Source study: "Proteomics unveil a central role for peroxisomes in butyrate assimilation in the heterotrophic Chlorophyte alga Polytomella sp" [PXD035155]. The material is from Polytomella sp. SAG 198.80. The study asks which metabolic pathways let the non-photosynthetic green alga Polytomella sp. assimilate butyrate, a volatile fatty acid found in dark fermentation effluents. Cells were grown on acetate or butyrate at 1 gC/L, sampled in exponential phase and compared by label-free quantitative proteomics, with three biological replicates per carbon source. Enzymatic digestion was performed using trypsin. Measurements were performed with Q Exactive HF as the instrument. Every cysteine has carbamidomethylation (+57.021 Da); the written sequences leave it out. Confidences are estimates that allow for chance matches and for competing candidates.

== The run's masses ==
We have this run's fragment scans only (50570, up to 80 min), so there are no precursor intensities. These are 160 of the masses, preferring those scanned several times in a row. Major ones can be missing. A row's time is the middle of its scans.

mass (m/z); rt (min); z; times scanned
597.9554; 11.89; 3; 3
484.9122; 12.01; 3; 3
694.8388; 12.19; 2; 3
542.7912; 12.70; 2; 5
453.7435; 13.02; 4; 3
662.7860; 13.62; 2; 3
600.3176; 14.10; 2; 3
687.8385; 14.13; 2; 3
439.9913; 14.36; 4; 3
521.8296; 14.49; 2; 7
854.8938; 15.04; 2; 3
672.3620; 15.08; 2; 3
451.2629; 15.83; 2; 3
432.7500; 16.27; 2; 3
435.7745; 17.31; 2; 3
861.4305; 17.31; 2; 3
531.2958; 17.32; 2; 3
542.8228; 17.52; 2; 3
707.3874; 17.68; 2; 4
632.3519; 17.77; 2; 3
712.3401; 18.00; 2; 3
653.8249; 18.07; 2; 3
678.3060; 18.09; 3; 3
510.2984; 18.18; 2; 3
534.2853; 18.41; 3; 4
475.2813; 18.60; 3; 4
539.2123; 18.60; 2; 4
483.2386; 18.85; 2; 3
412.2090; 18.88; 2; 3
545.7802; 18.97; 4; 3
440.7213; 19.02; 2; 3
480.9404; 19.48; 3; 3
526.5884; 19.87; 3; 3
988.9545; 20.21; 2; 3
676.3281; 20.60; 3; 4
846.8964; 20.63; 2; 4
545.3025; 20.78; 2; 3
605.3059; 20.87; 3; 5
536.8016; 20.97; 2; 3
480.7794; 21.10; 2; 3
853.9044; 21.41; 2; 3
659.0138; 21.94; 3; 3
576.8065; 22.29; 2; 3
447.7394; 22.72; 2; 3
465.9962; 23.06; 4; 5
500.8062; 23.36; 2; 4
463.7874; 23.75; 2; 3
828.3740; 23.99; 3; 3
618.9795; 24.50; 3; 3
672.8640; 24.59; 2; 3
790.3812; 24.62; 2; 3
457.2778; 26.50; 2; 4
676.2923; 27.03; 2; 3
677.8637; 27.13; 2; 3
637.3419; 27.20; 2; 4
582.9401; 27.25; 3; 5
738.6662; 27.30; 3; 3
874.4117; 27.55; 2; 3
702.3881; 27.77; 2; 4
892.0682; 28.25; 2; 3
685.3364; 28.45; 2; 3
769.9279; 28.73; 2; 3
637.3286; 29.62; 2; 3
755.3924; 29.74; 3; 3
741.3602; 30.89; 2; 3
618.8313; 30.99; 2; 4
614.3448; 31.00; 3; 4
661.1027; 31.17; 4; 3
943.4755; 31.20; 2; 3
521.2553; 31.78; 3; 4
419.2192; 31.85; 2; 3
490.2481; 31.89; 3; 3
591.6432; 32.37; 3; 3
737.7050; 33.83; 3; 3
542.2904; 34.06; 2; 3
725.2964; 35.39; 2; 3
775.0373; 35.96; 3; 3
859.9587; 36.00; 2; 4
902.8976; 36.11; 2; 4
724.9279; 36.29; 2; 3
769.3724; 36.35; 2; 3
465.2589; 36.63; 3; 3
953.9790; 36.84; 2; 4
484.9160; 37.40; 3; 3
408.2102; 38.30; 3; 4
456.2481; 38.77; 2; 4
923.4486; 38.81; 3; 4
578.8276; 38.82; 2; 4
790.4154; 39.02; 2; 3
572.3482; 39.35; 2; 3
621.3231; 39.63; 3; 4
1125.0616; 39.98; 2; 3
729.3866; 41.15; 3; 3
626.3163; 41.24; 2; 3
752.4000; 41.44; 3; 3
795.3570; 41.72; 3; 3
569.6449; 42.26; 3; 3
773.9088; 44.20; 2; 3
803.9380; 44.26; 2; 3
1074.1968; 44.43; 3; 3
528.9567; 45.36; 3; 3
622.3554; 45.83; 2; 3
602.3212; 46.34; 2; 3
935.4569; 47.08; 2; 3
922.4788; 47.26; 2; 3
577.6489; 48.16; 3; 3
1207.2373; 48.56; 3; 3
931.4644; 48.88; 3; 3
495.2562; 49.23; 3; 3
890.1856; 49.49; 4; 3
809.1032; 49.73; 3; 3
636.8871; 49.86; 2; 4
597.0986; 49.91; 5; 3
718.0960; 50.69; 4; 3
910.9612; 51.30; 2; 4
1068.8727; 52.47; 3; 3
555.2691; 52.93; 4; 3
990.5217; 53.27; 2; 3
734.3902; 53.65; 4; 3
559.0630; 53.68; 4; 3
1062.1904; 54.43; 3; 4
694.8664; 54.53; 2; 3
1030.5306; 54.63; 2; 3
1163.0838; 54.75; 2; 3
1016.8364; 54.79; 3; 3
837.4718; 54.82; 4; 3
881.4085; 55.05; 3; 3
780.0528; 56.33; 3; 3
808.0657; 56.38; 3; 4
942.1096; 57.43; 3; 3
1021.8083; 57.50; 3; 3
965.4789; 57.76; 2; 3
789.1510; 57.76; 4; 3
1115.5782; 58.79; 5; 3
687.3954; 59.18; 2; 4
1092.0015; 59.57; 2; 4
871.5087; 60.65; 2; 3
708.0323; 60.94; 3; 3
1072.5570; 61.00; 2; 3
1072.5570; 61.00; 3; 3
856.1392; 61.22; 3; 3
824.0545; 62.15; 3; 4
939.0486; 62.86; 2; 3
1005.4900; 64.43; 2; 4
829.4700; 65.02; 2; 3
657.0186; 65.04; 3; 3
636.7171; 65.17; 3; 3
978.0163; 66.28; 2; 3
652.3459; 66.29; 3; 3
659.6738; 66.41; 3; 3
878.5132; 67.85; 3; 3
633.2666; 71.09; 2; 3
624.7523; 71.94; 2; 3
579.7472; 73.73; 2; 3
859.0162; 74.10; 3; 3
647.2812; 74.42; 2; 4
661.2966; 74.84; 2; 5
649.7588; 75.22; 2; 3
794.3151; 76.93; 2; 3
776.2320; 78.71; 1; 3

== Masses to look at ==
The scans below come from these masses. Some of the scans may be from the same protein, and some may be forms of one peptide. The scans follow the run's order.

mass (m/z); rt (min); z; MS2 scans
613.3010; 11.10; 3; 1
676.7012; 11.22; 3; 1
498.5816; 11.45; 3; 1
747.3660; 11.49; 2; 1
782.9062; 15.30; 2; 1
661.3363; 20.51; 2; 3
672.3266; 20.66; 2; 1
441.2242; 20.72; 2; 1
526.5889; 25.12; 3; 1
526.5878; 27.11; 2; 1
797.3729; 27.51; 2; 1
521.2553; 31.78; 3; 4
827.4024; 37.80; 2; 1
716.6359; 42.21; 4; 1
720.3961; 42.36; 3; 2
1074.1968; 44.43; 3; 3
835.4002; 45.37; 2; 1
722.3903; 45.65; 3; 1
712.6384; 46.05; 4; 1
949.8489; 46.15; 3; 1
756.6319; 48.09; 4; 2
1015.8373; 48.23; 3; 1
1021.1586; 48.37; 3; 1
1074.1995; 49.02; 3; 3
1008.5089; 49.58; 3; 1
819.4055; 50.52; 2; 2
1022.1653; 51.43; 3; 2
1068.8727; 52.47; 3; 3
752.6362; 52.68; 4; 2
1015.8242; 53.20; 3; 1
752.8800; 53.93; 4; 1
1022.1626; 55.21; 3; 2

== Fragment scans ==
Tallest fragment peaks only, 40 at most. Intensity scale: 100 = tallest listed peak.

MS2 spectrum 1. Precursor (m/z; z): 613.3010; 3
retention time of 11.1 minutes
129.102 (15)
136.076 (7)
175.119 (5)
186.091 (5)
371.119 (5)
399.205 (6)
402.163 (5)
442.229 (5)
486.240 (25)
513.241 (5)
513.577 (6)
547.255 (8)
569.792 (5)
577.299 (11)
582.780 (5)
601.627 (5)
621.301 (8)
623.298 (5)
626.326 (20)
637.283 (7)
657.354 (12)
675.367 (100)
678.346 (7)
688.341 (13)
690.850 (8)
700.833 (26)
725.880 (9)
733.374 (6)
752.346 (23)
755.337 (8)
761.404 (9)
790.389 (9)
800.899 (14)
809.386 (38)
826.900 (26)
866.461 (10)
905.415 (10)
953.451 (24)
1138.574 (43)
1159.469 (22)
Plausible peptides: {"ANSDAQLGKYDPSKESK": "90%"}
Source protein: Fructose-bisphosphate aldolase (PPAR00522_LOCUS4779, A0A7S0USX9, Polytomella parva)
Annotation: y1-H2O (129.10); imm. Y (136.08); b4-NH3 (371.12); internal SDAQ (402.16); internal PSKE (442.23); y10²⁺ (569.79); y11²⁺ (626.33); y6-H2O (657.35); y6 (675.37); y13²⁺ (725.88); y7 (790.39); y15²⁺ (826.90); y8 (953.45); y10 (1138.57)

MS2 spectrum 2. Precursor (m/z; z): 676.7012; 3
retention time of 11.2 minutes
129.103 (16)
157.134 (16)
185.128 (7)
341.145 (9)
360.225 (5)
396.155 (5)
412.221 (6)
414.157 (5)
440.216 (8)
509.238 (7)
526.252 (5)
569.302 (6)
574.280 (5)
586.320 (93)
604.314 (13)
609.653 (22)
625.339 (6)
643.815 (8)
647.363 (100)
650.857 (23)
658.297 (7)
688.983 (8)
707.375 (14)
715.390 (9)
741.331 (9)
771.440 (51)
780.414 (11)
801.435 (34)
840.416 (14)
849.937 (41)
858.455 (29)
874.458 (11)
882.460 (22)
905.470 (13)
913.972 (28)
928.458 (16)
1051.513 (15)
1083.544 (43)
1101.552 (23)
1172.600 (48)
Plausible peptides: {"ALQNSTLKAW[+15.9949]QGKPENVK": "75%"}
Source protein: Fructose-bisphosphate aldolase (PPAR00522_LOCUS4779, A0A7S0USX9, Polytomella parva), if the peptide is right
Annotation: y1-H2O (129.10); a2 (157.13); b2 (185.13); internal PEN (341.15); y3 (360.23); internal GKPE (412.22); internal PENV (440.22); y5-NH3 (569.30); y5 (586.32); y11²⁺ (650.86); y7 (771.44); y14²⁺ (801.44); y15-NH3²⁺ (849.94); y15²⁺ (858.46); y8-NH3 (882.46); y16-NH3²⁺ (913.97); y9-H2O (1083.54); y9 (1101.55); y10 (1172.60)

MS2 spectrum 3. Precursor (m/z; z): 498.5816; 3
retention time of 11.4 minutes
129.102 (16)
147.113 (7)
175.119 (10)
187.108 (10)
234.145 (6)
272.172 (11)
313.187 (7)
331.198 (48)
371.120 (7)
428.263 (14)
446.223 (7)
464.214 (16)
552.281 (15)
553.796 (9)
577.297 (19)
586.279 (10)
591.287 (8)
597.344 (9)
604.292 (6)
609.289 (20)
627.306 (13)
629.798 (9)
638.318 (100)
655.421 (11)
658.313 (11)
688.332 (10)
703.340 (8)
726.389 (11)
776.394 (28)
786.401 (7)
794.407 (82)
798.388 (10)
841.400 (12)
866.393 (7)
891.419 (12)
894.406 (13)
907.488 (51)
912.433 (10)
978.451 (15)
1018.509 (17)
Against scan 1, the neutral mass is about 344.16 Da lighter. Shifted by that mass, divided by the ion's charge: that scan's y7 to 446.22 (y4 here), y8 to 609.29 (y5 here), y10 to 794.41 (y7 here), y13²⁺ to 553.80 (y10²⁺ here).
Plausible peptides: {"ANSDAQLGKYDPSK": "99%"}
Source protein: Fructose-bisphosphate aldolase (PPAR00522_LOCUS4779, A0A7S0USX9, Polytomella parva)
Annotation: y1-H2O (129.10); y1 (147.11); y2 (234.15); y3-H2O (313.19); y3 (331.20); b4-NH3 (371.12); y4 (446.22); internal GKYD (464.21); y10²⁺ (553.80); y5 (609.29); y13-NH3²⁺ (703.34); y7-H2O (776.39); y7 (794.41); y8 (907.49)

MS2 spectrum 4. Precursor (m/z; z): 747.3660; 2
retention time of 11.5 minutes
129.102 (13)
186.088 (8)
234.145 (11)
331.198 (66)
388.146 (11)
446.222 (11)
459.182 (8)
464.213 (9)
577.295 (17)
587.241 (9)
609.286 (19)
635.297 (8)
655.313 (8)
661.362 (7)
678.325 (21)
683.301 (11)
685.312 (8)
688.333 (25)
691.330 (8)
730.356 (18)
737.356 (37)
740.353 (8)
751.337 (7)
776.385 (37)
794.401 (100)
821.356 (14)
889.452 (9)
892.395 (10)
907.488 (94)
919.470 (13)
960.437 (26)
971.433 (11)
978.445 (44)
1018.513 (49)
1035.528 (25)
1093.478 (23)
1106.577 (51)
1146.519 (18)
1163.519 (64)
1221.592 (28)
The same neutral mass as scan 3, at another charge and at about the same time. Shared peaks include scan 3's y2, y3, y4, y5, y7 and y8.
Plausible peptides: {"ANSDAQLGKYDPSK": "99%"}
Source protein: Fructose-bisphosphate aldolase (PPAR00522_LOCUS4779, A0A7S0USX9, Polytomella parva)
Annotation: y1-H2O (129.10); b2 (186.09); y2 (234.15); y3 (331.20); b4 (388.15); y4 (446.22); b5 (459.18); internal GKYD (464.21); b6 (587.24); y5 (609.29); b7-NH3 (683.30); y7-H2O (776.39); y7 (794.40); y8 (907.49); y9-NH3 (1018.51); y9 (1035.53); y10 (1106.58); b11-NH3 (1146.52); b11 (1163.52); y11 (1221.59)

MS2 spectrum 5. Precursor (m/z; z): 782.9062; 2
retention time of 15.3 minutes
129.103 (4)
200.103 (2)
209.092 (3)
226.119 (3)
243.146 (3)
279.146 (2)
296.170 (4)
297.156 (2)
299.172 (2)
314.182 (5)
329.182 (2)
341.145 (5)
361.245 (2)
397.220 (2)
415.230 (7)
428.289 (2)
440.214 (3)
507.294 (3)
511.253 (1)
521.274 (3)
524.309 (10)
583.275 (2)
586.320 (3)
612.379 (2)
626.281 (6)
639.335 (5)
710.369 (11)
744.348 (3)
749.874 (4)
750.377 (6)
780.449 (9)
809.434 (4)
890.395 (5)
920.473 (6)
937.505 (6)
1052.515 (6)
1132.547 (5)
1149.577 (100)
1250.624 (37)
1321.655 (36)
Plausible peptides: {"NKATPDQVADYTLK selected as M+1": "99%"}
Source protein: Fructose-bisphosphate aldolase (PPAR00522_LOCUS4779, A0A7S0USX9, Polytomella parva)
Annotation: y1-H2O (129.10); b2-NH3 (226.12); b2 (243.15); b3-H2O (296.17); b3-NH3 (297.16); internal QVA (299.17); b3 (314.18); internal PDQ (341.15); y3 (361.25); b4-H2O (397.22); b4 (415.23); internal PDQV (440.21); internal PDQVA (511.25); y4 (524.31); internal PDQVAD (626.28); y5 (639.34); y6 (710.37); y7 (809.43); y8-NH3 (920.47); y8 (937.51); y9 (1052.52); y10-NH3 (1132.55); y10 (1149.58); y11 (1250.62); y12 (1321.66)

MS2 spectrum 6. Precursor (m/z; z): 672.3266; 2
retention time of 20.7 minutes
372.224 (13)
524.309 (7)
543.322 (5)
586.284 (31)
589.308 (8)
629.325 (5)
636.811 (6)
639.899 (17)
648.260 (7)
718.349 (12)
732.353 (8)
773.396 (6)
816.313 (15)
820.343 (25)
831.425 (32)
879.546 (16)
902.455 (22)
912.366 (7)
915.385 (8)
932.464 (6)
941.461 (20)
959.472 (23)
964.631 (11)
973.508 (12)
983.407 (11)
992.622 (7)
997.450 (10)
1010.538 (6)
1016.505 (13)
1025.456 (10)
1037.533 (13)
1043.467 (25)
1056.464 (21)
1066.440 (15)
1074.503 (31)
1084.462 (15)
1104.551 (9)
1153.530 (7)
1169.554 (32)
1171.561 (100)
Plausible peptides: {"ATPDQVADYTLK, carrying a sodium ion in place of a proton (+21.982 Da) at an undetermined site": "90%"}
Source protein: Fructose-bisphosphate aldolase (PPAR00522_LOCUS4779, A0A7S0USX9, Polytomella parva)
Annotation: y4 (524.31); y10²⁺ (586.28); y11²⁺ (636.81); internal PDQVAD[+21.9819] (648.26); y6 (732.35); b8 (820.34); y7 (831.43); y8-H2O (941.46); y8 (959.47); b9 (983.41); a10 (1056.46); b10-H2O (1066.44); y9 (1074.50); b10 (1084.46); y10 (1171.56)

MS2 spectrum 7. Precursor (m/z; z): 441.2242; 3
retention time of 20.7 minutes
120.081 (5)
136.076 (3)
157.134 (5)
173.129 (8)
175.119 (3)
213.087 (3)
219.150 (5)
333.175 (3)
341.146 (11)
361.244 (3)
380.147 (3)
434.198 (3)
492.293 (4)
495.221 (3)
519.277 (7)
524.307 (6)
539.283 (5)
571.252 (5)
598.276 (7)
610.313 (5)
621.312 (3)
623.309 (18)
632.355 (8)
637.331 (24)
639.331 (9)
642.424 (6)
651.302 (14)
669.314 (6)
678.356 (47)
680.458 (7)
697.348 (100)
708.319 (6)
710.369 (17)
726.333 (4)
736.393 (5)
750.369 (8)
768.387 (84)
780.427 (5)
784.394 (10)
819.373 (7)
Plausible peptides: {"ATPDQVADYTLK": "90%"}
Source protein: Fructose-bisphosphate aldolase (PPAR00522_LOCUS4779, A0A7S0USX9, Polytomella parva)
Annotation: imm. Y (136.08); y3 (361.24); b5-H2O (495.22); y4 (524.31); y5-H2O (621.31); y5 (639.33); y6 (710.37)

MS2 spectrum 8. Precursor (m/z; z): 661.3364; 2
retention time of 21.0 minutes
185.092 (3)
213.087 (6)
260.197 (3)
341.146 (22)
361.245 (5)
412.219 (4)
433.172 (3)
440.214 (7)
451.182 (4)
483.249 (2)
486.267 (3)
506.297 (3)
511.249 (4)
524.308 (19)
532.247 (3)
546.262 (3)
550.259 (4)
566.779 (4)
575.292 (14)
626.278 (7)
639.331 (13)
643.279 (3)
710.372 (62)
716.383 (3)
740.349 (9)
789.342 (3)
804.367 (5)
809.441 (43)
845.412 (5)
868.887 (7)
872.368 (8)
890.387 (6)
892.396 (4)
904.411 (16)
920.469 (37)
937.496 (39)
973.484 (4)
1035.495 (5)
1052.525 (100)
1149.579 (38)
The same neutral mass as scan 7, at another charge and at about the same time. Shared peaks include that scan's y3, y4, y5 and y6.
Plausible peptides: {"ATPDQVADYTLK": "99%"}
Source protein: Fructose-bisphosphate aldolase (PPAR00522_LOCUS4779, A0A7S0USX9, Polytomella parva)
Annotation: internal PD-CO (185.09); internal PD (213.09); y2 (260.20); internal PDQ (341.15); y3 (361.25); internal PDQV (440.21); internal ADYT (451.18); y4-H2O (506.30); internal PDQVA (511.25); y4 (524.31); y10-NH3²⁺ (566.78); y10²⁺ (575.29); internal PDQVAD (626.28); y5 (639.33); y6 (710.37); y7 (809.44); y8-NH3 (920.47); y8 (937.50); y9-NH3 (1035.50); y9 (1052.53); y10 (1149.58)

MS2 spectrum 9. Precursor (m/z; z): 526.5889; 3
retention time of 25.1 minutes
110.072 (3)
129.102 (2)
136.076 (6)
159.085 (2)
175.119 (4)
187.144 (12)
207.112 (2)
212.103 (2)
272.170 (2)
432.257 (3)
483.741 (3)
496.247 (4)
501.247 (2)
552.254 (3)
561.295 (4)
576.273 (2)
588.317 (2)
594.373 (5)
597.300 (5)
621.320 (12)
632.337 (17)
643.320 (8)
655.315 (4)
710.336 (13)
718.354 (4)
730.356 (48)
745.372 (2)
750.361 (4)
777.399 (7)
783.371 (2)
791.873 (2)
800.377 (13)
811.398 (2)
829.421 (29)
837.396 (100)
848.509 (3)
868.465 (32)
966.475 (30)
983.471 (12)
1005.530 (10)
Plausible peptides: {"TPNPW[+15.9949]HVSFSYAR": "65%"}
Source protein: Fructose-bisphosphate aldolase (PPAR00522_LOCUS4779, A0A7S0USX9, Polytomella parva), if the peptide is right
Annotation: imm. H (110.07); imm. Y (136.08); y1 (175.12); y8²⁺ (483.74); y4 (496.25); b10-H2O²⁺ (576.27); y5 (643.32); y6 (730.36); y7-H2O (811.40); y7 (829.42); y8 (966.48)

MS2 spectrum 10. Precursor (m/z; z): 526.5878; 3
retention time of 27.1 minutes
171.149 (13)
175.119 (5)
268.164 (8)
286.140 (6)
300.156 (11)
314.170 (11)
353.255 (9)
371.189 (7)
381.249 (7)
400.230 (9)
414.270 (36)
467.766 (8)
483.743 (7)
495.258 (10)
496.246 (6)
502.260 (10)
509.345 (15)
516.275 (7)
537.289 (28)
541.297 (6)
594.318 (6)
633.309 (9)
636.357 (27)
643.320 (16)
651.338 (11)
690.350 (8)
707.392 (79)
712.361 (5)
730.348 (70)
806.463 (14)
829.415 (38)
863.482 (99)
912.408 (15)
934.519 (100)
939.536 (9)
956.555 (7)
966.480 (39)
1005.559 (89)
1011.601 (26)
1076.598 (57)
Plausible peptides: {"TPNPW[+15.9949]HVSFSYAR": "70%"}
Source protein: Fructose-bisphosphate aldolase (PPAR00522_LOCUS4779, A0A7S0USX9, Polytomella parva), if the peptide is right
Annotation: y1 (175.12); y8²⁺ (483.74); y4 (496.25); y10²⁺ (633.31); y5 (643.32); y6 (730.35); y7 (829.42); y8 (966.48)

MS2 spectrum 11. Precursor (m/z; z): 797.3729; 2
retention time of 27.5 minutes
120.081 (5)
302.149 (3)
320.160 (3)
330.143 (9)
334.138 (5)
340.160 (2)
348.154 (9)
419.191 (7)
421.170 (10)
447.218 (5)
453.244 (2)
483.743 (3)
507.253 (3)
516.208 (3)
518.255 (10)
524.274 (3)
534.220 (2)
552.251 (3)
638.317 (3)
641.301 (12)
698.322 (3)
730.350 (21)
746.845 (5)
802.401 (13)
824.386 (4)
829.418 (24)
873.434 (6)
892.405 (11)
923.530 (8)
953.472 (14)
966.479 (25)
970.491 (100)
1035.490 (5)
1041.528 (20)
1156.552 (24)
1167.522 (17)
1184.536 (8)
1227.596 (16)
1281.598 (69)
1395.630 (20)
Plausible peptides: {"TPNPW[+31.9898]HVSFSYAR": "90%"}
Source protein: Fructose-bisphosphate aldolase (PPAR00522_LOCUS4779, A0A7S0USX9, Polytomella parva)
Annotation: imm. F (120.08); y8²⁺ (483.74); internal PW[+31.9898]HV (552.25); y10²⁺ (641.30); y11²⁺ (698.32); y6 (730.35); y12²⁺ (746.85); y7 (829.42); y8 (966.48); b10-H2O (1167.52); y9 (1184.54); y10 (1281.60); y11 (1395.63)

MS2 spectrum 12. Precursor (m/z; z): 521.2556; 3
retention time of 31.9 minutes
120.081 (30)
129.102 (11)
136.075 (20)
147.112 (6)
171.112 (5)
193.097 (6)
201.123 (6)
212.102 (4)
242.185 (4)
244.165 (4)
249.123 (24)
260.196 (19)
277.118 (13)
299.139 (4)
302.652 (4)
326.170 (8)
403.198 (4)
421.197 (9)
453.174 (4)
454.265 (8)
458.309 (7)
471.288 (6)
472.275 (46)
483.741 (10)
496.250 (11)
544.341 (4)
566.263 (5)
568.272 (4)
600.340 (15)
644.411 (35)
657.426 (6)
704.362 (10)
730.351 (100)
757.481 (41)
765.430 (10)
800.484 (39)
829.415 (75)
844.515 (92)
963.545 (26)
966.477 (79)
Against scan 11, this peptide measures about 31.99 Da lighter. Recurring here: scan 11's y6, y7, y8 and y8²⁺.
Plausible peptides: {"TPNPWHVSFSYAR": "90%"}
Source protein: Fructose-bisphosphate aldolase (PPAR00522_LOCUS4779, A0A7S0USX9, Polytomella parva)
Annotation: imm. F (120.08); imm. Y (136.08); a2 (171.11); internal PN (212.10); internal PWH (421.20); y8²⁺ (483.74); y4 (496.25); b10-H2O²⁺ (568.27); y6 (730.35); y7 (829.42); y8 (966.48)

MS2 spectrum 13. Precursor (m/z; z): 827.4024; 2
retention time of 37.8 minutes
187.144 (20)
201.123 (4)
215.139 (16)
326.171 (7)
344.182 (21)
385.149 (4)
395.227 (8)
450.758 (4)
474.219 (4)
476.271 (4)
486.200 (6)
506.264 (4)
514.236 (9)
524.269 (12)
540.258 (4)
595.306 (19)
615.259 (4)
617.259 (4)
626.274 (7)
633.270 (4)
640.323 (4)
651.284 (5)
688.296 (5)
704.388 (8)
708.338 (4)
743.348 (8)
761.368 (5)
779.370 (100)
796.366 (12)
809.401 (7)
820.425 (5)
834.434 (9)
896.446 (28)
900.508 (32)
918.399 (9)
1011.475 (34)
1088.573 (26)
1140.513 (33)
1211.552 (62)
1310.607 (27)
Plausible peptides: {"TLEVAEDVW[+15.9949]AETFK": "75%"}
Source protein: Fructose-bisphosphate aldolase (PPAR00522_LOCUS4779, A0A7S0USX9, Polytomella parva), if the peptide is right
Annotation: a2 (187.14); b2 (215.14); b3-H2O (326.17); b3 (344.18); y3 (395.23); y4-H2O (506.26); y4 (524.27); y5 (595.31); y6-H2O (779.37); y7 (896.45); y8 (1011.48); y9 (1140.51); y10 (1211.55)

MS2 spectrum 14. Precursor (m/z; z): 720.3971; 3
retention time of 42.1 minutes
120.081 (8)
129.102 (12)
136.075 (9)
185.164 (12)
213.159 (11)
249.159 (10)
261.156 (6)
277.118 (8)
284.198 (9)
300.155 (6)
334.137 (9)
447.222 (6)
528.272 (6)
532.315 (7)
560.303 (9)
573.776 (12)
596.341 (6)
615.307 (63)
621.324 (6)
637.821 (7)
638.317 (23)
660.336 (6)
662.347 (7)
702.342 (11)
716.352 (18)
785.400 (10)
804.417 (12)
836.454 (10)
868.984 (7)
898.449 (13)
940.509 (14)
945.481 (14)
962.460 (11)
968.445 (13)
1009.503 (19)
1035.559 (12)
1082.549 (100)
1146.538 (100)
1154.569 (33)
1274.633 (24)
Plausible peptides: {"VLFEGILLKPSM[+15.9949]VTPGAENK": "90%"}
Source protein: Fructose-bisphosphate aldolase (PPAR00522_LOCUS4779, A0A7S0USX9, Polytomella parva)
Annotation: imm. F (120.08); y1-H2O (129.10); a2 (185.16); b2 (213.16); y2 (261.16); internal FE (277.12); internal GIL (284.20); internal EGI (300.16); internal FEG (334.14); internal LFEG (447.22); b5-H2O (528.27); y11²⁺ (573.78); y6 (615.31); y12²⁺ (637.82); y7 (716.35); y9 (962.46); y11-CH4SO (1082.55); y11 (1146.54); y12 (1274.63)

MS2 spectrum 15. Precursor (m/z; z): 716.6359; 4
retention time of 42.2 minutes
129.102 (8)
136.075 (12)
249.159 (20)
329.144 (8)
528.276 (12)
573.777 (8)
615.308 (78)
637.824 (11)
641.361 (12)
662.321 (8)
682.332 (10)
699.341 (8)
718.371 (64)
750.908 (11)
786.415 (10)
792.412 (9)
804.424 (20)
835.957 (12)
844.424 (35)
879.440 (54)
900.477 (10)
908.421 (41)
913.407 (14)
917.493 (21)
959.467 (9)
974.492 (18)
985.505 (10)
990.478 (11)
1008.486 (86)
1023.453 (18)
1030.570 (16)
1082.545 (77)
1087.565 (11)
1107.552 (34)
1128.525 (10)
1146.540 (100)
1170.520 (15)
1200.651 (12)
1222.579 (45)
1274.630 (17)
Relative to scan 14, this peptide measures about 704.35 Da heavier. Shared peaks include scan 14's y6, y11, y11²⁺, y12 and y12²⁺. Moved by the same mass: scan 14's b2 to 917.49 (b8 here).
Plausible peptides: {"YLADNKVLFEGILLKPSM[+15.9949]VTPGAENK": "90%"}
Source protein: Fructose-bisphosphate aldolase (PPAR00522_LOCUS4779, A0A7S0USX9, Polytomella parva)
Annotation: y1-H2O (129.10); imm. Y (136.08); a2 (249.16); y11²⁺ (573.78); y6 (615.31); y12²⁺ (637.82); y7-NH3 (699.34); y14²⁺ (750.91); b7-H2O (786.42); b7 (804.42); y16²⁺ (835.96); y17²⁺ (900.48); b8 (917.49); y19²⁺ (1030.57); y11-CH4SO (1082.55); y11-H2O (1128.53); y11 (1146.54); y12 (1274.63)
Probable co-eluting peptide: SLEPFYDKFDPEFVNM[+15.9949]R (3+, m/z 717.33): y5 (682.33); y7 (908.42); y8 (1023.45); y9 (1170.52)

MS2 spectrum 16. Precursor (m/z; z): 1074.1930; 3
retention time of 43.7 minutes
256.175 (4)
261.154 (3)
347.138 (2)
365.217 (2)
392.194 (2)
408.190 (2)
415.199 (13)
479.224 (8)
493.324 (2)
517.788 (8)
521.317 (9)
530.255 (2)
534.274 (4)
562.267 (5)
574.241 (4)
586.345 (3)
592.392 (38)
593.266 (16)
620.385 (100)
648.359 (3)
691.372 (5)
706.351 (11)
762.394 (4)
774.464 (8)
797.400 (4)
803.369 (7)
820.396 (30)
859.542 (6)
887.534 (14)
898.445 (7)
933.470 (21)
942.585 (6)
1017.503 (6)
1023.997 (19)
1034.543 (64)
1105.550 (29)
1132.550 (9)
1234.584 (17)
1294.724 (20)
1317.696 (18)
Plausible peptides: {"RVPPAVPGIM[+15.9949]FLSGGQSEM[+15.9949]EATLNLNSMNK": "99%"}
Source protein: Fructose-bisphosphate aldolase (PPAR00522_LOCUS4779, A0A7S0USX9, Polytomella parva)
Annotation: b2 (256.18); y2 (261.15); internal VPPA (365.22); y3 (392.19); internal IM[+15.9949]F (408.19); internal PGIM[+15.9949] (415.20); y4 (479.22); a5 (493.32); b10²⁺ (517.79); b5 (521.32); internal PGIM[+15.9949]F (562.27); a6 (592.39); y5 (593.27); b6 (620.39); b13²⁺ (691.37); y6 (706.35); b8 (774.46); y7-NH3 (803.37); y7 (820.40); a9 (859.54); b9 (887.53); y8 (933.47); y9-NH3 (1017.50); y10 (1105.55); y11 (1234.58); b12 (1294.72)

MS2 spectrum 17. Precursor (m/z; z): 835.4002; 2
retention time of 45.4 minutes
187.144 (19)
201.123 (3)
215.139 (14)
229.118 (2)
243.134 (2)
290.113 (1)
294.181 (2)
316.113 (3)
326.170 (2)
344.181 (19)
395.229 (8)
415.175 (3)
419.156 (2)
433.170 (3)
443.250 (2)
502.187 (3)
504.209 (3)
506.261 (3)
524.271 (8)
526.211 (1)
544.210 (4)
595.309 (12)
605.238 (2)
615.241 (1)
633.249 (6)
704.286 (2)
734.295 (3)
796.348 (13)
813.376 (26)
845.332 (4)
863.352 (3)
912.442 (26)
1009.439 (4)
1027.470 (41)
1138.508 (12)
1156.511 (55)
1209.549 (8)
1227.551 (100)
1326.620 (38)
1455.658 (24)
Plausible peptides: {"TLEVAEDVW[+31.9898]AETFK": "90%"}
Source protein: Fructose-bisphosphate aldolase (PPAR00522_LOCUS4779, A0A7S0USX9, Polytomella parva)
Annotation: a2 (187.14); internal EV-CO (201.12); b2 (215.14); internal EV (229.12); internal LE (243.13); internal W[+31.9898]A (290.11); y2 (294.18); internal AED (316.11); b3-H2O (326.17); b3 (344.18); y3 (395.23); internal W[+31.9898]AE (419.16); internal DVW[+31.9898] (433.17); b4 (443.25); internal DVW[+31.9898]A (504.21); y4-H2O (506.26); y4 (524.27); y5 (595.31); y6-NH3 (796.35); y6 (813.38); y7 (912.44); y8 (1027.47); y9-H2O (1138.51); y9 (1156.51); y10-H2O (1209.55); y10 (1227.55); y11 (1326.62); y12 (1455.66)

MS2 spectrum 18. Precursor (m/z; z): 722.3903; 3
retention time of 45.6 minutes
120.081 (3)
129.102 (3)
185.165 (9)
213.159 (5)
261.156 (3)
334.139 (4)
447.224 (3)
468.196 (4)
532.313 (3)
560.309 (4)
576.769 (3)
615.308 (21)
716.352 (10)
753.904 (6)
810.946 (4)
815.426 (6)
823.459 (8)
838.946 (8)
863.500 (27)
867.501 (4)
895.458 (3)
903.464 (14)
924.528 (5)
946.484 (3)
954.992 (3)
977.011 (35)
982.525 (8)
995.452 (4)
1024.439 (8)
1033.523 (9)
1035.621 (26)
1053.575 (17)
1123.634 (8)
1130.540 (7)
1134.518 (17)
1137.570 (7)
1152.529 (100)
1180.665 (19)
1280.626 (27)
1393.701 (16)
Plausible peptides: no peptide assigned

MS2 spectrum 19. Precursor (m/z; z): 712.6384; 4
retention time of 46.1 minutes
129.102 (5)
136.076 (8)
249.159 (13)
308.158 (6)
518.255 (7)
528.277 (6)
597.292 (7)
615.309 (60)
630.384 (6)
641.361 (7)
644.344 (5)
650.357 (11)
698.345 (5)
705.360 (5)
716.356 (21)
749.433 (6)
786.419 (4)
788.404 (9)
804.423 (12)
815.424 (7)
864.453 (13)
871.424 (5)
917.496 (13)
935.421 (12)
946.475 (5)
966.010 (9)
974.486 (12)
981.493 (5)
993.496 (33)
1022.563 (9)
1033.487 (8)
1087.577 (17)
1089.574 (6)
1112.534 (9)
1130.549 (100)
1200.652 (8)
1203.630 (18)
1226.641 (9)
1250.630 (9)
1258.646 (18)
Compared with scan 15, this peptide measures about 15.99 Da lighter. Shared peaks include that scan's b7, b8 and y6. Moved by the same mass, divided by the ion's charge: scan 15's y11 to 1130.55, y12 to 1258.65, y19²⁺ to 1022.56.
Plausible peptides: {"YLADNKVLFEGILLKPSMVTPGAENK": "90%"}
Source protein: Fructose-bisphosphate aldolase (PPAR00522_LOCUS4779, A0A7S0USX9, Polytomella parva)
Annotation: y1-H2O (129.10); imm. Y (136.08); a2 (249.16); y6²⁺ (308.16); y5 (518.26); y6-H2O (597.29); y6 (615.31); y18³⁺ (644.34); y7-H2O (698.35); b6 (705.36); y7 (716.36); b7-H2O (786.42); b7 (804.42); y8 (815.42); b8 (917.50); y9 (946.48); y18²⁺ (966.01); y19²⁺ (1022.56); y10 (1033.49); y11-H2O (1112.53); y11 (1130.55); b11 (1250.63); y12 (1258.65)
Probable co-eluting peptide: ATDKPFQM[+15.9949]PIEDVFSIAGR (3+, m/z 713.36): y6 (650.36); y7 (749.43); y8 (864.45); b8 (935.42); y9 (993.50); y11 (1203.63)

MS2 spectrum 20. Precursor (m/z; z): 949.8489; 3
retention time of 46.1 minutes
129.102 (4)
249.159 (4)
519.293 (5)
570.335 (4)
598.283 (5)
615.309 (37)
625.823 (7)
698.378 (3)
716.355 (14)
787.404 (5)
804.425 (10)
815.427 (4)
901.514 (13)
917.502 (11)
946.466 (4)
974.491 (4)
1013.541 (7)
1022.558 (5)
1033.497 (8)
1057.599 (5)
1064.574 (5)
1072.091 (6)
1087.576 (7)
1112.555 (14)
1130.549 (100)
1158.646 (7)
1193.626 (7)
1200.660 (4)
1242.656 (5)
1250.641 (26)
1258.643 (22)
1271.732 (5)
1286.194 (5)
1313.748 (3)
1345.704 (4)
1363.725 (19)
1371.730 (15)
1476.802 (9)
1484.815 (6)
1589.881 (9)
The same neutral mass as scan 19, at another charge and at about the same time. Shared peaks include that scan's y6, y7, y8, y9, y10, y11, y12 and y19²⁺.
Plausible peptides: {"YLADNKVLFEGILLKPSMVTPGAENK": "99%"}
Source protein: Fructose-bisphosphate aldolase (PPAR00522_LOCUS4779, A0A7S0USX9, Polytomella parva)
Annotation: y1-H2O (129.10); a2 (249.16); y6-NH3 (598.28); y6 (615.31); b11²⁺ (625.82); y7 (716.36); b7-NH3 (787.40); b7 (804.43); y8 (815.43); b8 (917.50); y9 (946.47); y19²⁺ (1022.56); y10 (1033.50); b9 (1064.57); y20²⁺ (1072.09); y11 (1130.55); b10 (1193.63); b11 (1250.64); y12 (1258.64); y24²⁺ (1286.19); b12-H2O (1345.70); b12 (1363.73); y13 (1371.73); b13 (1476.80); y14 (1484.82); b14 (1589.88)

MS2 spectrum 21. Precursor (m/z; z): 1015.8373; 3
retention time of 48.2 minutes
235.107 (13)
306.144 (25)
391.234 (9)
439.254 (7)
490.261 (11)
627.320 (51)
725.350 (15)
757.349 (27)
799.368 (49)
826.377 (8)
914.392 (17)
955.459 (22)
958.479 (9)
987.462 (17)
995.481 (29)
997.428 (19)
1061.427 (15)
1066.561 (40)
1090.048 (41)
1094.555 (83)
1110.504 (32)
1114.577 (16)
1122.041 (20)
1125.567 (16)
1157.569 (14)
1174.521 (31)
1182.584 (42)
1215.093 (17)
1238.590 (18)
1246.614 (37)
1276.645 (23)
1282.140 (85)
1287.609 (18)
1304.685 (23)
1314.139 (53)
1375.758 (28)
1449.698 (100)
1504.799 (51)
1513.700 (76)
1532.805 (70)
Plausible peptides: no reliable match

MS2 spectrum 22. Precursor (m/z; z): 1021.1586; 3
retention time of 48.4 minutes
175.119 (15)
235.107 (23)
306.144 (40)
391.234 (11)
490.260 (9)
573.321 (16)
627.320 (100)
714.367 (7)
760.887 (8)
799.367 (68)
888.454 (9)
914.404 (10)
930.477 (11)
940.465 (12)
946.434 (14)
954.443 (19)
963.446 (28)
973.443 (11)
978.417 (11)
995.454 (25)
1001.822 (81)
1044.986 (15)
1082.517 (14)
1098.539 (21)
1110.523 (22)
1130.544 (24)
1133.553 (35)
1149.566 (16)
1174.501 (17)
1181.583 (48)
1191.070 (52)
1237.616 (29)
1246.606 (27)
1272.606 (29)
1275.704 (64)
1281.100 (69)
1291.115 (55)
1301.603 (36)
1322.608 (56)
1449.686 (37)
Plausible peptides: {"YAAIAQNAGLVPIVEPEILM[+15.9949]DGDHSIDR + a calcium ion in place of two protons (+37.947 Da) (site open)": "40%"}
Source protein: Fructose-bisphosphate aldolase (PPAR00522_LOCUS4779, A0A7S0USX9, Polytomella parva), if the peptide is right
Annotation: y1 (175.12); b2 (235.11); b3 (306.14); b5 (490.26); y5 (627.32); b7-H2O (714.37); y7 (799.37); y8 (914.40); y17-CH4SO²⁺ (963.45); y17²⁺ (995.45); y18²⁺ (1044.99); y10 (1174.50); y27²⁺ (1449.69)

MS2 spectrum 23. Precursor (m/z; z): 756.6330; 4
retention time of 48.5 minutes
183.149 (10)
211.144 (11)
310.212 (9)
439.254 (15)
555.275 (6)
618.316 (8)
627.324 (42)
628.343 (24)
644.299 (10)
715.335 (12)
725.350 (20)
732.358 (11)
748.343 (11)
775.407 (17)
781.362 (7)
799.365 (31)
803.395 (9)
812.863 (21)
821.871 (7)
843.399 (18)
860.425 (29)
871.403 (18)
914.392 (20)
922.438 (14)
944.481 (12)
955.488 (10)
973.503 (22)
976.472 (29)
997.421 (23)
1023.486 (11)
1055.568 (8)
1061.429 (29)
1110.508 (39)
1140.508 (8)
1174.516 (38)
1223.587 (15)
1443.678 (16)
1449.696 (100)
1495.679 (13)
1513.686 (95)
Plausible peptides: {"YAAIAQNAGLVPIVEPEILM[+15.9949]DGDHSIDR": "99%"}
Source protein: Fructose-bisphosphate aldolase (PPAR00522_LOCUS4779, A0A7S0USX9, Polytomella parva)
Annotation: internal PI-CO (183.15); internal PI (211.14); internal LVP (310.21); internal PIVE (439.25); b6 (618.32); y5 (627.32); y11²⁺ (644.30); b7-NH3 (715.34); b7 (732.36); y13-H2O²⁺ (748.34); a8 (775.41); y7-H2O (781.36); y7 (799.37); b8 (803.40); y14-H2O²⁺ (812.86); y14²⁺ (821.87); b9-NH3 (843.40); b9 (860.43); y15²⁺ (871.40); y8 (914.39); b10-H2O (955.49); b10 (973.50); y17²⁺ (976.47); y9 (1061.43); y10-CH4SO (1110.51); y10 (1174.52); y13-CH4SO (1449.70); y13-H2O (1495.68); y13 (1513.69)

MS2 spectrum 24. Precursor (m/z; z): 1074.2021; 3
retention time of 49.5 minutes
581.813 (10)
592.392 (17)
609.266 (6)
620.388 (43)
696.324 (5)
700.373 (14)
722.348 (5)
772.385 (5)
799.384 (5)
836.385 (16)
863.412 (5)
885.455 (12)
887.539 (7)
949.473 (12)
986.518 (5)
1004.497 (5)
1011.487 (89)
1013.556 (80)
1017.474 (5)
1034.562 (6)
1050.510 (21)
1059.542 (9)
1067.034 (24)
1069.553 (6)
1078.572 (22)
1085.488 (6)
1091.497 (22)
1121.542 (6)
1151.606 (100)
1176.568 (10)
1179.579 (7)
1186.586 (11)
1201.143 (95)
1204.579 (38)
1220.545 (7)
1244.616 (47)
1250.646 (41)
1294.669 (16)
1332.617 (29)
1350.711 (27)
Plausible peptides: {"RVPPAVPGIM[+15.9949]FLSGGQSEMEATLNLNSM[+15.9949]NK": "70%", "RVPPAVPGIMFLSGGQSEM[+15.9949]EATLNLNSM[+15.9949]NK": "15%"}
Source protein: Fructose-bisphosphate aldolase (PPAR00522_LOCUS4779, A0A7S0USX9, Polytomella parva)
Annotation for the first candidate: a6 (592.39); y5 (609.27); b6 (620.39); y6 (722.35); y7-CH4SO (772.39); y7 (836.39); b9 (887.54); y8 (949.47); y9-CH4SO (986.52); b10 (1034.56); y9 (1050.51); y20-NH3²⁺ (1085.49); y10 (1121.54)

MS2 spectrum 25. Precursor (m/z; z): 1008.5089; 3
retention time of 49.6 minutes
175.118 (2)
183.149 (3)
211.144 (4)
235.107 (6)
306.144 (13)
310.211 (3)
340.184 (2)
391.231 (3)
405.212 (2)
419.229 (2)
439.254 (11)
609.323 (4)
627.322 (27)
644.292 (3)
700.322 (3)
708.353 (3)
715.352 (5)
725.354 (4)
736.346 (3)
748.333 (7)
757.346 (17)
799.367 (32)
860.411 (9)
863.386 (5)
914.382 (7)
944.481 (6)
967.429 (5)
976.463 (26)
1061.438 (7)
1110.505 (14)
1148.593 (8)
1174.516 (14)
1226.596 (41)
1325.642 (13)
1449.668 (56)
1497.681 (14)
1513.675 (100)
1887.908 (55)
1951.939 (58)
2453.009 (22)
The same neutral mass as scan 23, at another charge. Shared peaks include that scan's y5, y7, y8, y9, y10, y11²⁺, y13 and y17²⁺.
Plausible peptides: {"YAAIAQNAGLVPIVEPEILM[+15.9949]DGDHSIDR": "90%"}
Source protein: Fructose-bisphosphate aldolase (PPAR00522_LOCUS4779, A0A7S0USX9, Polytomella parva)
Annotation: y1 (175.12); internal PI-CO (183.15); internal PI (211.14); b2 (235.11); b3 (306.14); internal LVP (310.21); internal PEI (340.18); a4 (391.23); b4 (419.23); internal PIVE (439.25); y5-H2O (609.32); y5 (627.32); y11²⁺ (644.29); y12-NH3²⁺ (700.32); b7-NH3 (715.35); y13-CH4SO²⁺ (725.35); y13-H2O²⁺ (748.33); y13²⁺ (757.35); y7 (799.37); b9 (860.41); y8 (914.38); y17²⁺ (976.46); y9 (1061.44); y10 (1174.52); y13 (1513.68); y17 (1951.94)

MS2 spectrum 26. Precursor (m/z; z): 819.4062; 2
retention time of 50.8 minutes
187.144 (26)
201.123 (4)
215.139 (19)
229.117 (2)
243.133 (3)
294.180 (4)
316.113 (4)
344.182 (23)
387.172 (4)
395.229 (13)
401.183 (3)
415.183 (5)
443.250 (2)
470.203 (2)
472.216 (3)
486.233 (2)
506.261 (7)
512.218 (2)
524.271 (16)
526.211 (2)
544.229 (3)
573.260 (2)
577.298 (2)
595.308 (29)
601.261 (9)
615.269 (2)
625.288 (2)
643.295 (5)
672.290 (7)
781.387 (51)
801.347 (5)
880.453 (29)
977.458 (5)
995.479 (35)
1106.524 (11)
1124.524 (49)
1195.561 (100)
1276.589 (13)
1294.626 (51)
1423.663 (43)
Compared with scan 17, this peptide measures about 31.99 Da lighter. Recurring here: scan 17's b2, b3, b4, y2, y3, y4 and y5. Shifted by that mass: scan 17's y6 to 781.39, y7 to 880.45, y8 to 995.48, y9 to 1124.52, y10 to 1195.56.
Plausible peptides: {"TLEVAEDVWAETFK": "99%"}
Source protein: Fructose-bisphosphate aldolase (PPAR00522_LOCUS4779, A0A7S0USX9, Polytomella parva)
Annotation: a2 (187.14); internal EV-CO (201.12); b2 (215.14); internal EV (229.12); internal LE (243.13); y2 (294.18); internal AED (316.11); b3 (344.18); y3 (395.23); internal DVW (401.18); internal VAED (415.18); b4 (443.25); internal DVWA (472.22); internal VWAE (486.23); y4-H2O (506.26); y4 (524.27); y5-H2O (577.30); y5 (595.31); y6 (781.39); y7 (880.45); y8 (995.48); y9-H2O (1106.52); y9 (1124.52); y10 (1195.56); y11 (1294.63); y12 (1423.66)

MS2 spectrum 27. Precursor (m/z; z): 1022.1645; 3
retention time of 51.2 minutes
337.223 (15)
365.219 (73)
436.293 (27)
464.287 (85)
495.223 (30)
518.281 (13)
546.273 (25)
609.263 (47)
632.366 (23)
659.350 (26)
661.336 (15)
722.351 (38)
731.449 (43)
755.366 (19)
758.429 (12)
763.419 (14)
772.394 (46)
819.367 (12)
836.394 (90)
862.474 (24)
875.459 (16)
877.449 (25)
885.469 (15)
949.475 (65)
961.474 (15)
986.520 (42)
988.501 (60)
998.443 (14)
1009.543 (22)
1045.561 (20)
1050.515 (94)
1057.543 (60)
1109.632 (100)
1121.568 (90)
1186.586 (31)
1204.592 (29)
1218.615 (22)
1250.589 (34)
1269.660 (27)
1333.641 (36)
Plausible peptides: {"VPPAVPGIMFLSGGQSEM[+15.9949]EATLNLNSM[+15.9949]NK": "85%"}
Source protein: Fructose-bisphosphate aldolase (PPAR00522_LOCUS4779, A0A7S0USX9, Polytomella parva)
Annotation: a4 (337.22); b4 (365.22); a5 (436.29); b5 (464.29); y4 (495.22); internal PGIMF (546.27); y5 (609.26); y6 (722.35); b8 (731.45); y7-CH4SO (772.39); y7-NH3 (819.37); y7 (836.39); b9 (862.47); y8 (949.48); y9-CH4SO (986.52); b10 (1009.54); y9 (1050.52); y10 (1121.57); y11 (1250.59); y12-CH4SO (1333.64)

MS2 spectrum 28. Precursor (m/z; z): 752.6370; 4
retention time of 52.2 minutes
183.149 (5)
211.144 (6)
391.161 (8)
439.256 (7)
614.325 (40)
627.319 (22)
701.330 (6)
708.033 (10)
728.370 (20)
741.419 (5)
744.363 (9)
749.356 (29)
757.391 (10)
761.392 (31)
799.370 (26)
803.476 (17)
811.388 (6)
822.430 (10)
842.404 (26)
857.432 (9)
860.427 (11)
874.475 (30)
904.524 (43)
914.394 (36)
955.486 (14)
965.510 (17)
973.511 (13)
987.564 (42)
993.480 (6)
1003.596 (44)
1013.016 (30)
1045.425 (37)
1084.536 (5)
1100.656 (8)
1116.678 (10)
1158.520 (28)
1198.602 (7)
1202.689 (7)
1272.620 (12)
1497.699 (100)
Relative to scan 23, the neutral mass is about 15.98 Da lighter. Recurring here: that scan's b9, b10, y5, y7 and y8. Shifted by that mass: scan 23's y10 to 1158.52, y13 to 1497.70.
Plausible peptides: {"YAAIAQNAGLVPIVEPEILMDGDHSIDR": "90%"}
Source protein: Fructose-bisphosphate aldolase (PPAR00522_LOCUS4779, A0A7S0USX9, Polytomella parva)
Annotation: internal PI-CO (183.15); internal PI (211.14); internal PIVE (439.26); y5 (627.32); y13²⁺ (749.36); y7 (799.37); b9 (860.43); y8 (914.39); b10 (973.51); y10 (1158.52); y13 (1497.70)

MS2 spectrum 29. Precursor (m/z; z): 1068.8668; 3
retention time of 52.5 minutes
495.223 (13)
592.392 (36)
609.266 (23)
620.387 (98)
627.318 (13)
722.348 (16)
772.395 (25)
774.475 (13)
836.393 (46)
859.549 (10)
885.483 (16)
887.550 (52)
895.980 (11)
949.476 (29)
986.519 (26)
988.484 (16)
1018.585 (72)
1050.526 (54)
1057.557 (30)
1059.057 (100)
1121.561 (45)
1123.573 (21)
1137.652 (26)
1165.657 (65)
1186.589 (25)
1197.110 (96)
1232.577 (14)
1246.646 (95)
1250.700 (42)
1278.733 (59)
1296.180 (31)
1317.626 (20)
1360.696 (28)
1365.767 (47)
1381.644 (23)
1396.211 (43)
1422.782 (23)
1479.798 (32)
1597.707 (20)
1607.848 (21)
Relative to scan 16, this peptide measures about 15.98 Da lighter. Shared peaks include that scan's b6 and b9. Moved by the same mass: scan 16's b12 to 1278.73.
Plausible peptides: {"RVPPAVPGIMFLSGGQSEMEATLNLNSM[+15.9949]NK": "99%"}
Source protein: Fructose-bisphosphate aldolase (PPAR00522_LOCUS4779, A0A7S0USX9, Polytomella parva)
Annotation: y4 (495.22); a6 (592.39); y5 (609.27); b6 (620.39); y6 (722.35); y7-CH4SO (772.40); y7 (836.39); a9 (859.55); y8-CH4SO (885.48); b9 (887.55); y8 (949.48); y9-CH4SO (986.52); b10 (1018.59); y9 (1050.53); y10-CH4SO (1057.56); y10 (1121.56); a11 (1137.65); b11 (1165.66); y11-H2O (1232.58); b12 (1278.73); b13 (1365.77); y12 (1381.64); b14 (1422.78); b15 (1479.80); y14 (1597.71); b16 (1607.85)

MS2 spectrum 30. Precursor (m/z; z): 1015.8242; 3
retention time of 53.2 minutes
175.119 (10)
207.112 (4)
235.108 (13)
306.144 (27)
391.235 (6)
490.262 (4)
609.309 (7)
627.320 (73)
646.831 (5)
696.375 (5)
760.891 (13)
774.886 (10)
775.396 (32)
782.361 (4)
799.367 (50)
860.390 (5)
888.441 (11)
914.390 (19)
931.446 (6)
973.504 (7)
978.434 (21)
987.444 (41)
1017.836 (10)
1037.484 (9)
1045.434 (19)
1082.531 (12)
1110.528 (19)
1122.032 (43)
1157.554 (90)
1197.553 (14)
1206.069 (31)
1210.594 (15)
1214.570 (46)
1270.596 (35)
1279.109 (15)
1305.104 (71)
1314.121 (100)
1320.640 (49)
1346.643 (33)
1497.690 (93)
Relative to scan 28, this peptide measures about 37.93 Da heavier. Shared peaks include scan 28's b10, y5, y7, y8 and y13.
Plausible peptides: {"YAAIAQNAGLVPIVEPEILMDGDHSIDR, carrying a calcium ion in place of two protons (+37.947 Da) at an undetermined site": "90%"}
Source protein: Fructose-bisphosphate aldolase (PPAR00522_LOCUS4779, A0A7S0USX9, Polytomella parva)
Annotation: y1 (175.12); a2 (207.11); b2 (235.11); b3 (306.14); b5 (490.26); y5-H2O (609.31); y5 (627.32); y7 (799.37); y8 (914.39); b10 (973.50); y17-H2O²⁺ (978.43); y17²⁺ (987.44); y9 (1045.43); y20²⁺ (1122.03); y21²⁺ (1157.55); y22-NH3²⁺ (1206.07); y22²⁺ (1214.57); y24-H2O²⁺ (1305.10); y24²⁺ (1314.12); y13 (1497.69)

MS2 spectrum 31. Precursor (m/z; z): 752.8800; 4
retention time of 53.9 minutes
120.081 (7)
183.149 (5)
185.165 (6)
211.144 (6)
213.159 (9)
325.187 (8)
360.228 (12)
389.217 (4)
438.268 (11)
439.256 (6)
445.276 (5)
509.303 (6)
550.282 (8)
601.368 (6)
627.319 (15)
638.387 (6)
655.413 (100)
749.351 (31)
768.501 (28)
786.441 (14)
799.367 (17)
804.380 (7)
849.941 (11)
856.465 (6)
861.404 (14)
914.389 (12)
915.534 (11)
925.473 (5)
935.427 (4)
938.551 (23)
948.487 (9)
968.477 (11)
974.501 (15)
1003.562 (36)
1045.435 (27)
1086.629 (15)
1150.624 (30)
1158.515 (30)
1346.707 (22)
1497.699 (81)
Compared with scan 28, the neutral mass is about 0.97 Da heavier. Recurring here: scan 28's y5, y7, y8, y10, y13 and y13²⁺. Shifted by that mass: that scan's b9 to 861.40, b10 to 974.50.
Plausible peptides: {"YAAIAQN[+0.9840]AGLVPIVEPEILMDGDHSIDR": "70%", "YAAIAQ[+0.9840]NAGLVPIVEPEILMDGDHSIDR": "10%"}
Source protein: Fructose-bisphosphate aldolase (PPAR00522_LOCUS4779, A0A7S0USX9, Polytomella parva), if the peptide is right
Annotation for the first candidate: internal PIVE (439.26); y5 (627.32); y13²⁺ (749.35); y7 (799.37); b8 (804.38); b9 (861.40); y8 (914.39); y26³⁺ (925.47); y17²⁺ (968.48); b10 (974.50); y9 (1045.44); y10 (1158.52); y13 (1497.70)

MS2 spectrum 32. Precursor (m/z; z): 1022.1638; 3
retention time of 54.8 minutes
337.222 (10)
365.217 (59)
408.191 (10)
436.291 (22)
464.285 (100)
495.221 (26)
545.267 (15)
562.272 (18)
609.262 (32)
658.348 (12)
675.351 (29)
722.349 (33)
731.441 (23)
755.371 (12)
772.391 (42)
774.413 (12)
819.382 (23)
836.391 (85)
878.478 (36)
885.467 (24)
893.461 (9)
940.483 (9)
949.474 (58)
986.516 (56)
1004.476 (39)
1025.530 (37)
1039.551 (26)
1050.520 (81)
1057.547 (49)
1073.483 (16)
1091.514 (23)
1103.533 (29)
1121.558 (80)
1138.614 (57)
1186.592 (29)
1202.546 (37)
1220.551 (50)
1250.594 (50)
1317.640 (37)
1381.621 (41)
Same precursor as scan 27, but 4 min later. A modification may sit on another residue here, which would move the fragments between the two sites. The peaks in common include scan 27's y4, y5, y6, y7, y8, y9, y10 and y11.
Plausible peptides: {"VPPAVPGIM[+15.9949]FLSGGQSEMEATLNLNSM[+15.9949]NK": "99%"}
Source protein: Fructose-bisphosphate aldolase (PPAR00522_LOCUS4779, A0A7S0USX9, Polytomella parva)
Annotation: a4 (337.22); b4 (365.22); y3 (408.19); a5 (436.29); b5 (464.29); y4 (495.22); y5-CH4SO (545.27); y5 (609.26); y6-CH4SO (658.35); internal PGIM[+15.9949]FL (675.35); y6 (722.35); b8 (731.44); y7-CH4SO (772.39); y7 (836.39); b9 (878.48); y8 (949.47); y9 (1050.52); y10 (1121.56); y11 (1250.59); y12-CH4SO (1317.64)

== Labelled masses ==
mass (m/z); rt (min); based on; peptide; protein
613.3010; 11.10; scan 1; ANSDAQLGKYDPSKESK; Fructose-bisphosphate aldolase (A0A7S0USX9)
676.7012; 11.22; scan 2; ALQNSTLKAW[+15.9949]QGKPENVK (uncertain); Fructose-bisphosphate aldolase (A0A7S0USX9), if the peptide is right
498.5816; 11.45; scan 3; ANSDAQLGKYDPSK; Fructose-bisphosphate aldolase (A0A7S0USX9)
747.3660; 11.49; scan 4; ANSDAQLGKYDPSK; Fructose-bisphosphate aldolase (A0A7S0USX9)
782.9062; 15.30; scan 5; NKATPDQVADYTLK selected as M+1; Fructose-bisphosphate aldolase (A0A7S0USX9)
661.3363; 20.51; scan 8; ATPDQVADYTLK; Fructose-bisphosphate aldolase (A0A7S0USX9)
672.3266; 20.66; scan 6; ATPDQVADYTLK, carrying a sodium ion in place of a proton (+21.982 Da) at an undetermined site; Fructose-bisphosphate aldolase (A0A7S0USX9)
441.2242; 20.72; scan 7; ATPDQVADYTLK; Fructose-bisphosphate aldolase (A0A7S0USX9)
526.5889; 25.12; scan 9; TPNPW[+15.9949]HVSFSYAR (uncertain); Fructose-bisphosphate aldolase (A0A7S0USX9), if the peptide is right
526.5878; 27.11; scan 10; TPNPW[+15.9949]HVSFSYAR (uncertain); Fructose-bisphosphate aldolase (A0A7S0USX9), if the peptide is right
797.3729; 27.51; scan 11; TPNPW[+31.9898]HVSFSYAR; Fructose-bisphosphate aldolase (A0A7S0USX9)
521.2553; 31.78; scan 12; TPNPWHVSFSYAR; Fructose-bisphosphate aldolase (A0A7S0USX9)
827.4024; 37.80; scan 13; TLEVAEDVW[+15.9949]AETFK (uncertain); Fructose-bisphosphate aldolase (A0A7S0USX9), if the peptide is right
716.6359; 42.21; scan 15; YLADNKVLFEGILLKPSM[+15.9949]VTPGAENK; Fructose-bisphosphate aldolase (A0A7S0USX9)
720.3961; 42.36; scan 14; VLFEGILLKPSM[+15.9949]VTPGAENK; Fructose-bisphosphate aldolase (A0A7S0USX9)
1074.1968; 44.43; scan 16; RVPPAVPGIM[+15.9949]FLSGGQSEM[+15.9949]EATLNLNSMNK; Fructose-bisphosphate aldolase (A0A7S0USX9)
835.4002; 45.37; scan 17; TLEVAEDVW[+31.9898]AETFK; Fructose-bisphosphate aldolase (A0A7S0USX9)
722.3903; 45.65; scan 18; unassigned; -
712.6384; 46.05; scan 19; YLADNKVLFEGILLKPSMVTPGAENK; Fructose-bisphosphate aldolase (A0A7S0USX9)
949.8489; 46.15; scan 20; YLADNKVLFEGILLKPSMVTPGAENK; Fructose-bisphosphate aldolase (A0A7S0USX9)
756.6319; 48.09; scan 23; YAAIAQNAGLVPIVEPEILM[+15.9949]DGDHSIDR; Fructose-bisphosphate aldolase (A0A7S0USX9)
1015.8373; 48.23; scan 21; unassigned; -
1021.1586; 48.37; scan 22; YAAIAQNAGLVPIVEPEILM[+15.9949]DGDHSIDR + a calcium ion in place of two protons (+37.947 Da) (site open) (only a guess); Fructose-bisphosphate aldolase (A0A7S0USX9), if the peptide is right
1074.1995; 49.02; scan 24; RVPPAVPGIM[+15.9949]FLSGGQSEMEATLNLNSM[+15.9949]NK (site uncertain); Fructose-bisphosphate aldolase (A0A7S0USX9)
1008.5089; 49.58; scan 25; YAAIAQNAGLVPIVEPEILM[+15.9949]DGDHSIDR; Fructose-bisphosphate aldolase (A0A7S0USX9)
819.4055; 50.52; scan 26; TLEVAEDVWAETFK; Fructose-bisphosphate aldolase (A0A7S0USX9)
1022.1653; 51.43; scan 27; VPPAVPGIMFLSGGQSEM[+15.9949]EATLNLNSM[+15.9949]NK; Fructose-bisphosphate aldolase (A0A7S0USX9)
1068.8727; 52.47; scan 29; RVPPAVPGIMFLSGGQSEMEATLNLNSM[+15.9949]NK; Fructose-bisphosphate aldolase (A0A7S0USX9)
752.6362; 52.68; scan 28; YAAIAQNAGLVPIVEPEILMDGDHSIDR; Fructose-bisphosphate aldolase (A0A7S0USX9)
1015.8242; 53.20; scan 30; YAAIAQNAGLVPIVEPEILMDGDHSIDR with a calcium ion in place of two protons (+37.947 Da); the site is not settled; Fructose-bisphosphate aldolase (A0A7S0USX9)
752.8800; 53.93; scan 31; YAAIAQN[+0.9840]AGLVPIVEPEILMDGDHSIDR (uncertain); Fructose-bisphosphate aldolase (A0A7S0USX9), if the peptide is right
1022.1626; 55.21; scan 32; VPPAVPGIM[+15.9949]FLSGGQSEMEATLNLNSM[+15.9949]NK; Fructose-bisphosphate aldolase (A0A7S0USX9)

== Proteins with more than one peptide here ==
- Scans 1, 3, 4, 5, 6, 7, 8, 11, 12, 14, 15, 16, 17, 19, 20, 23, 24, 25, 26, 27, 28, 29, 30 and 32: 11 peptides of Fructose-bisphosphate aldolase (PPAR00522_LOCUS4779, A0A7S0USX9, Polytomella parva). These scans cover residues 33-114, 119-161 and 191-207 of its 220 residues. Scans 2, 9, 10, 13, 22 and 31 may belong here too.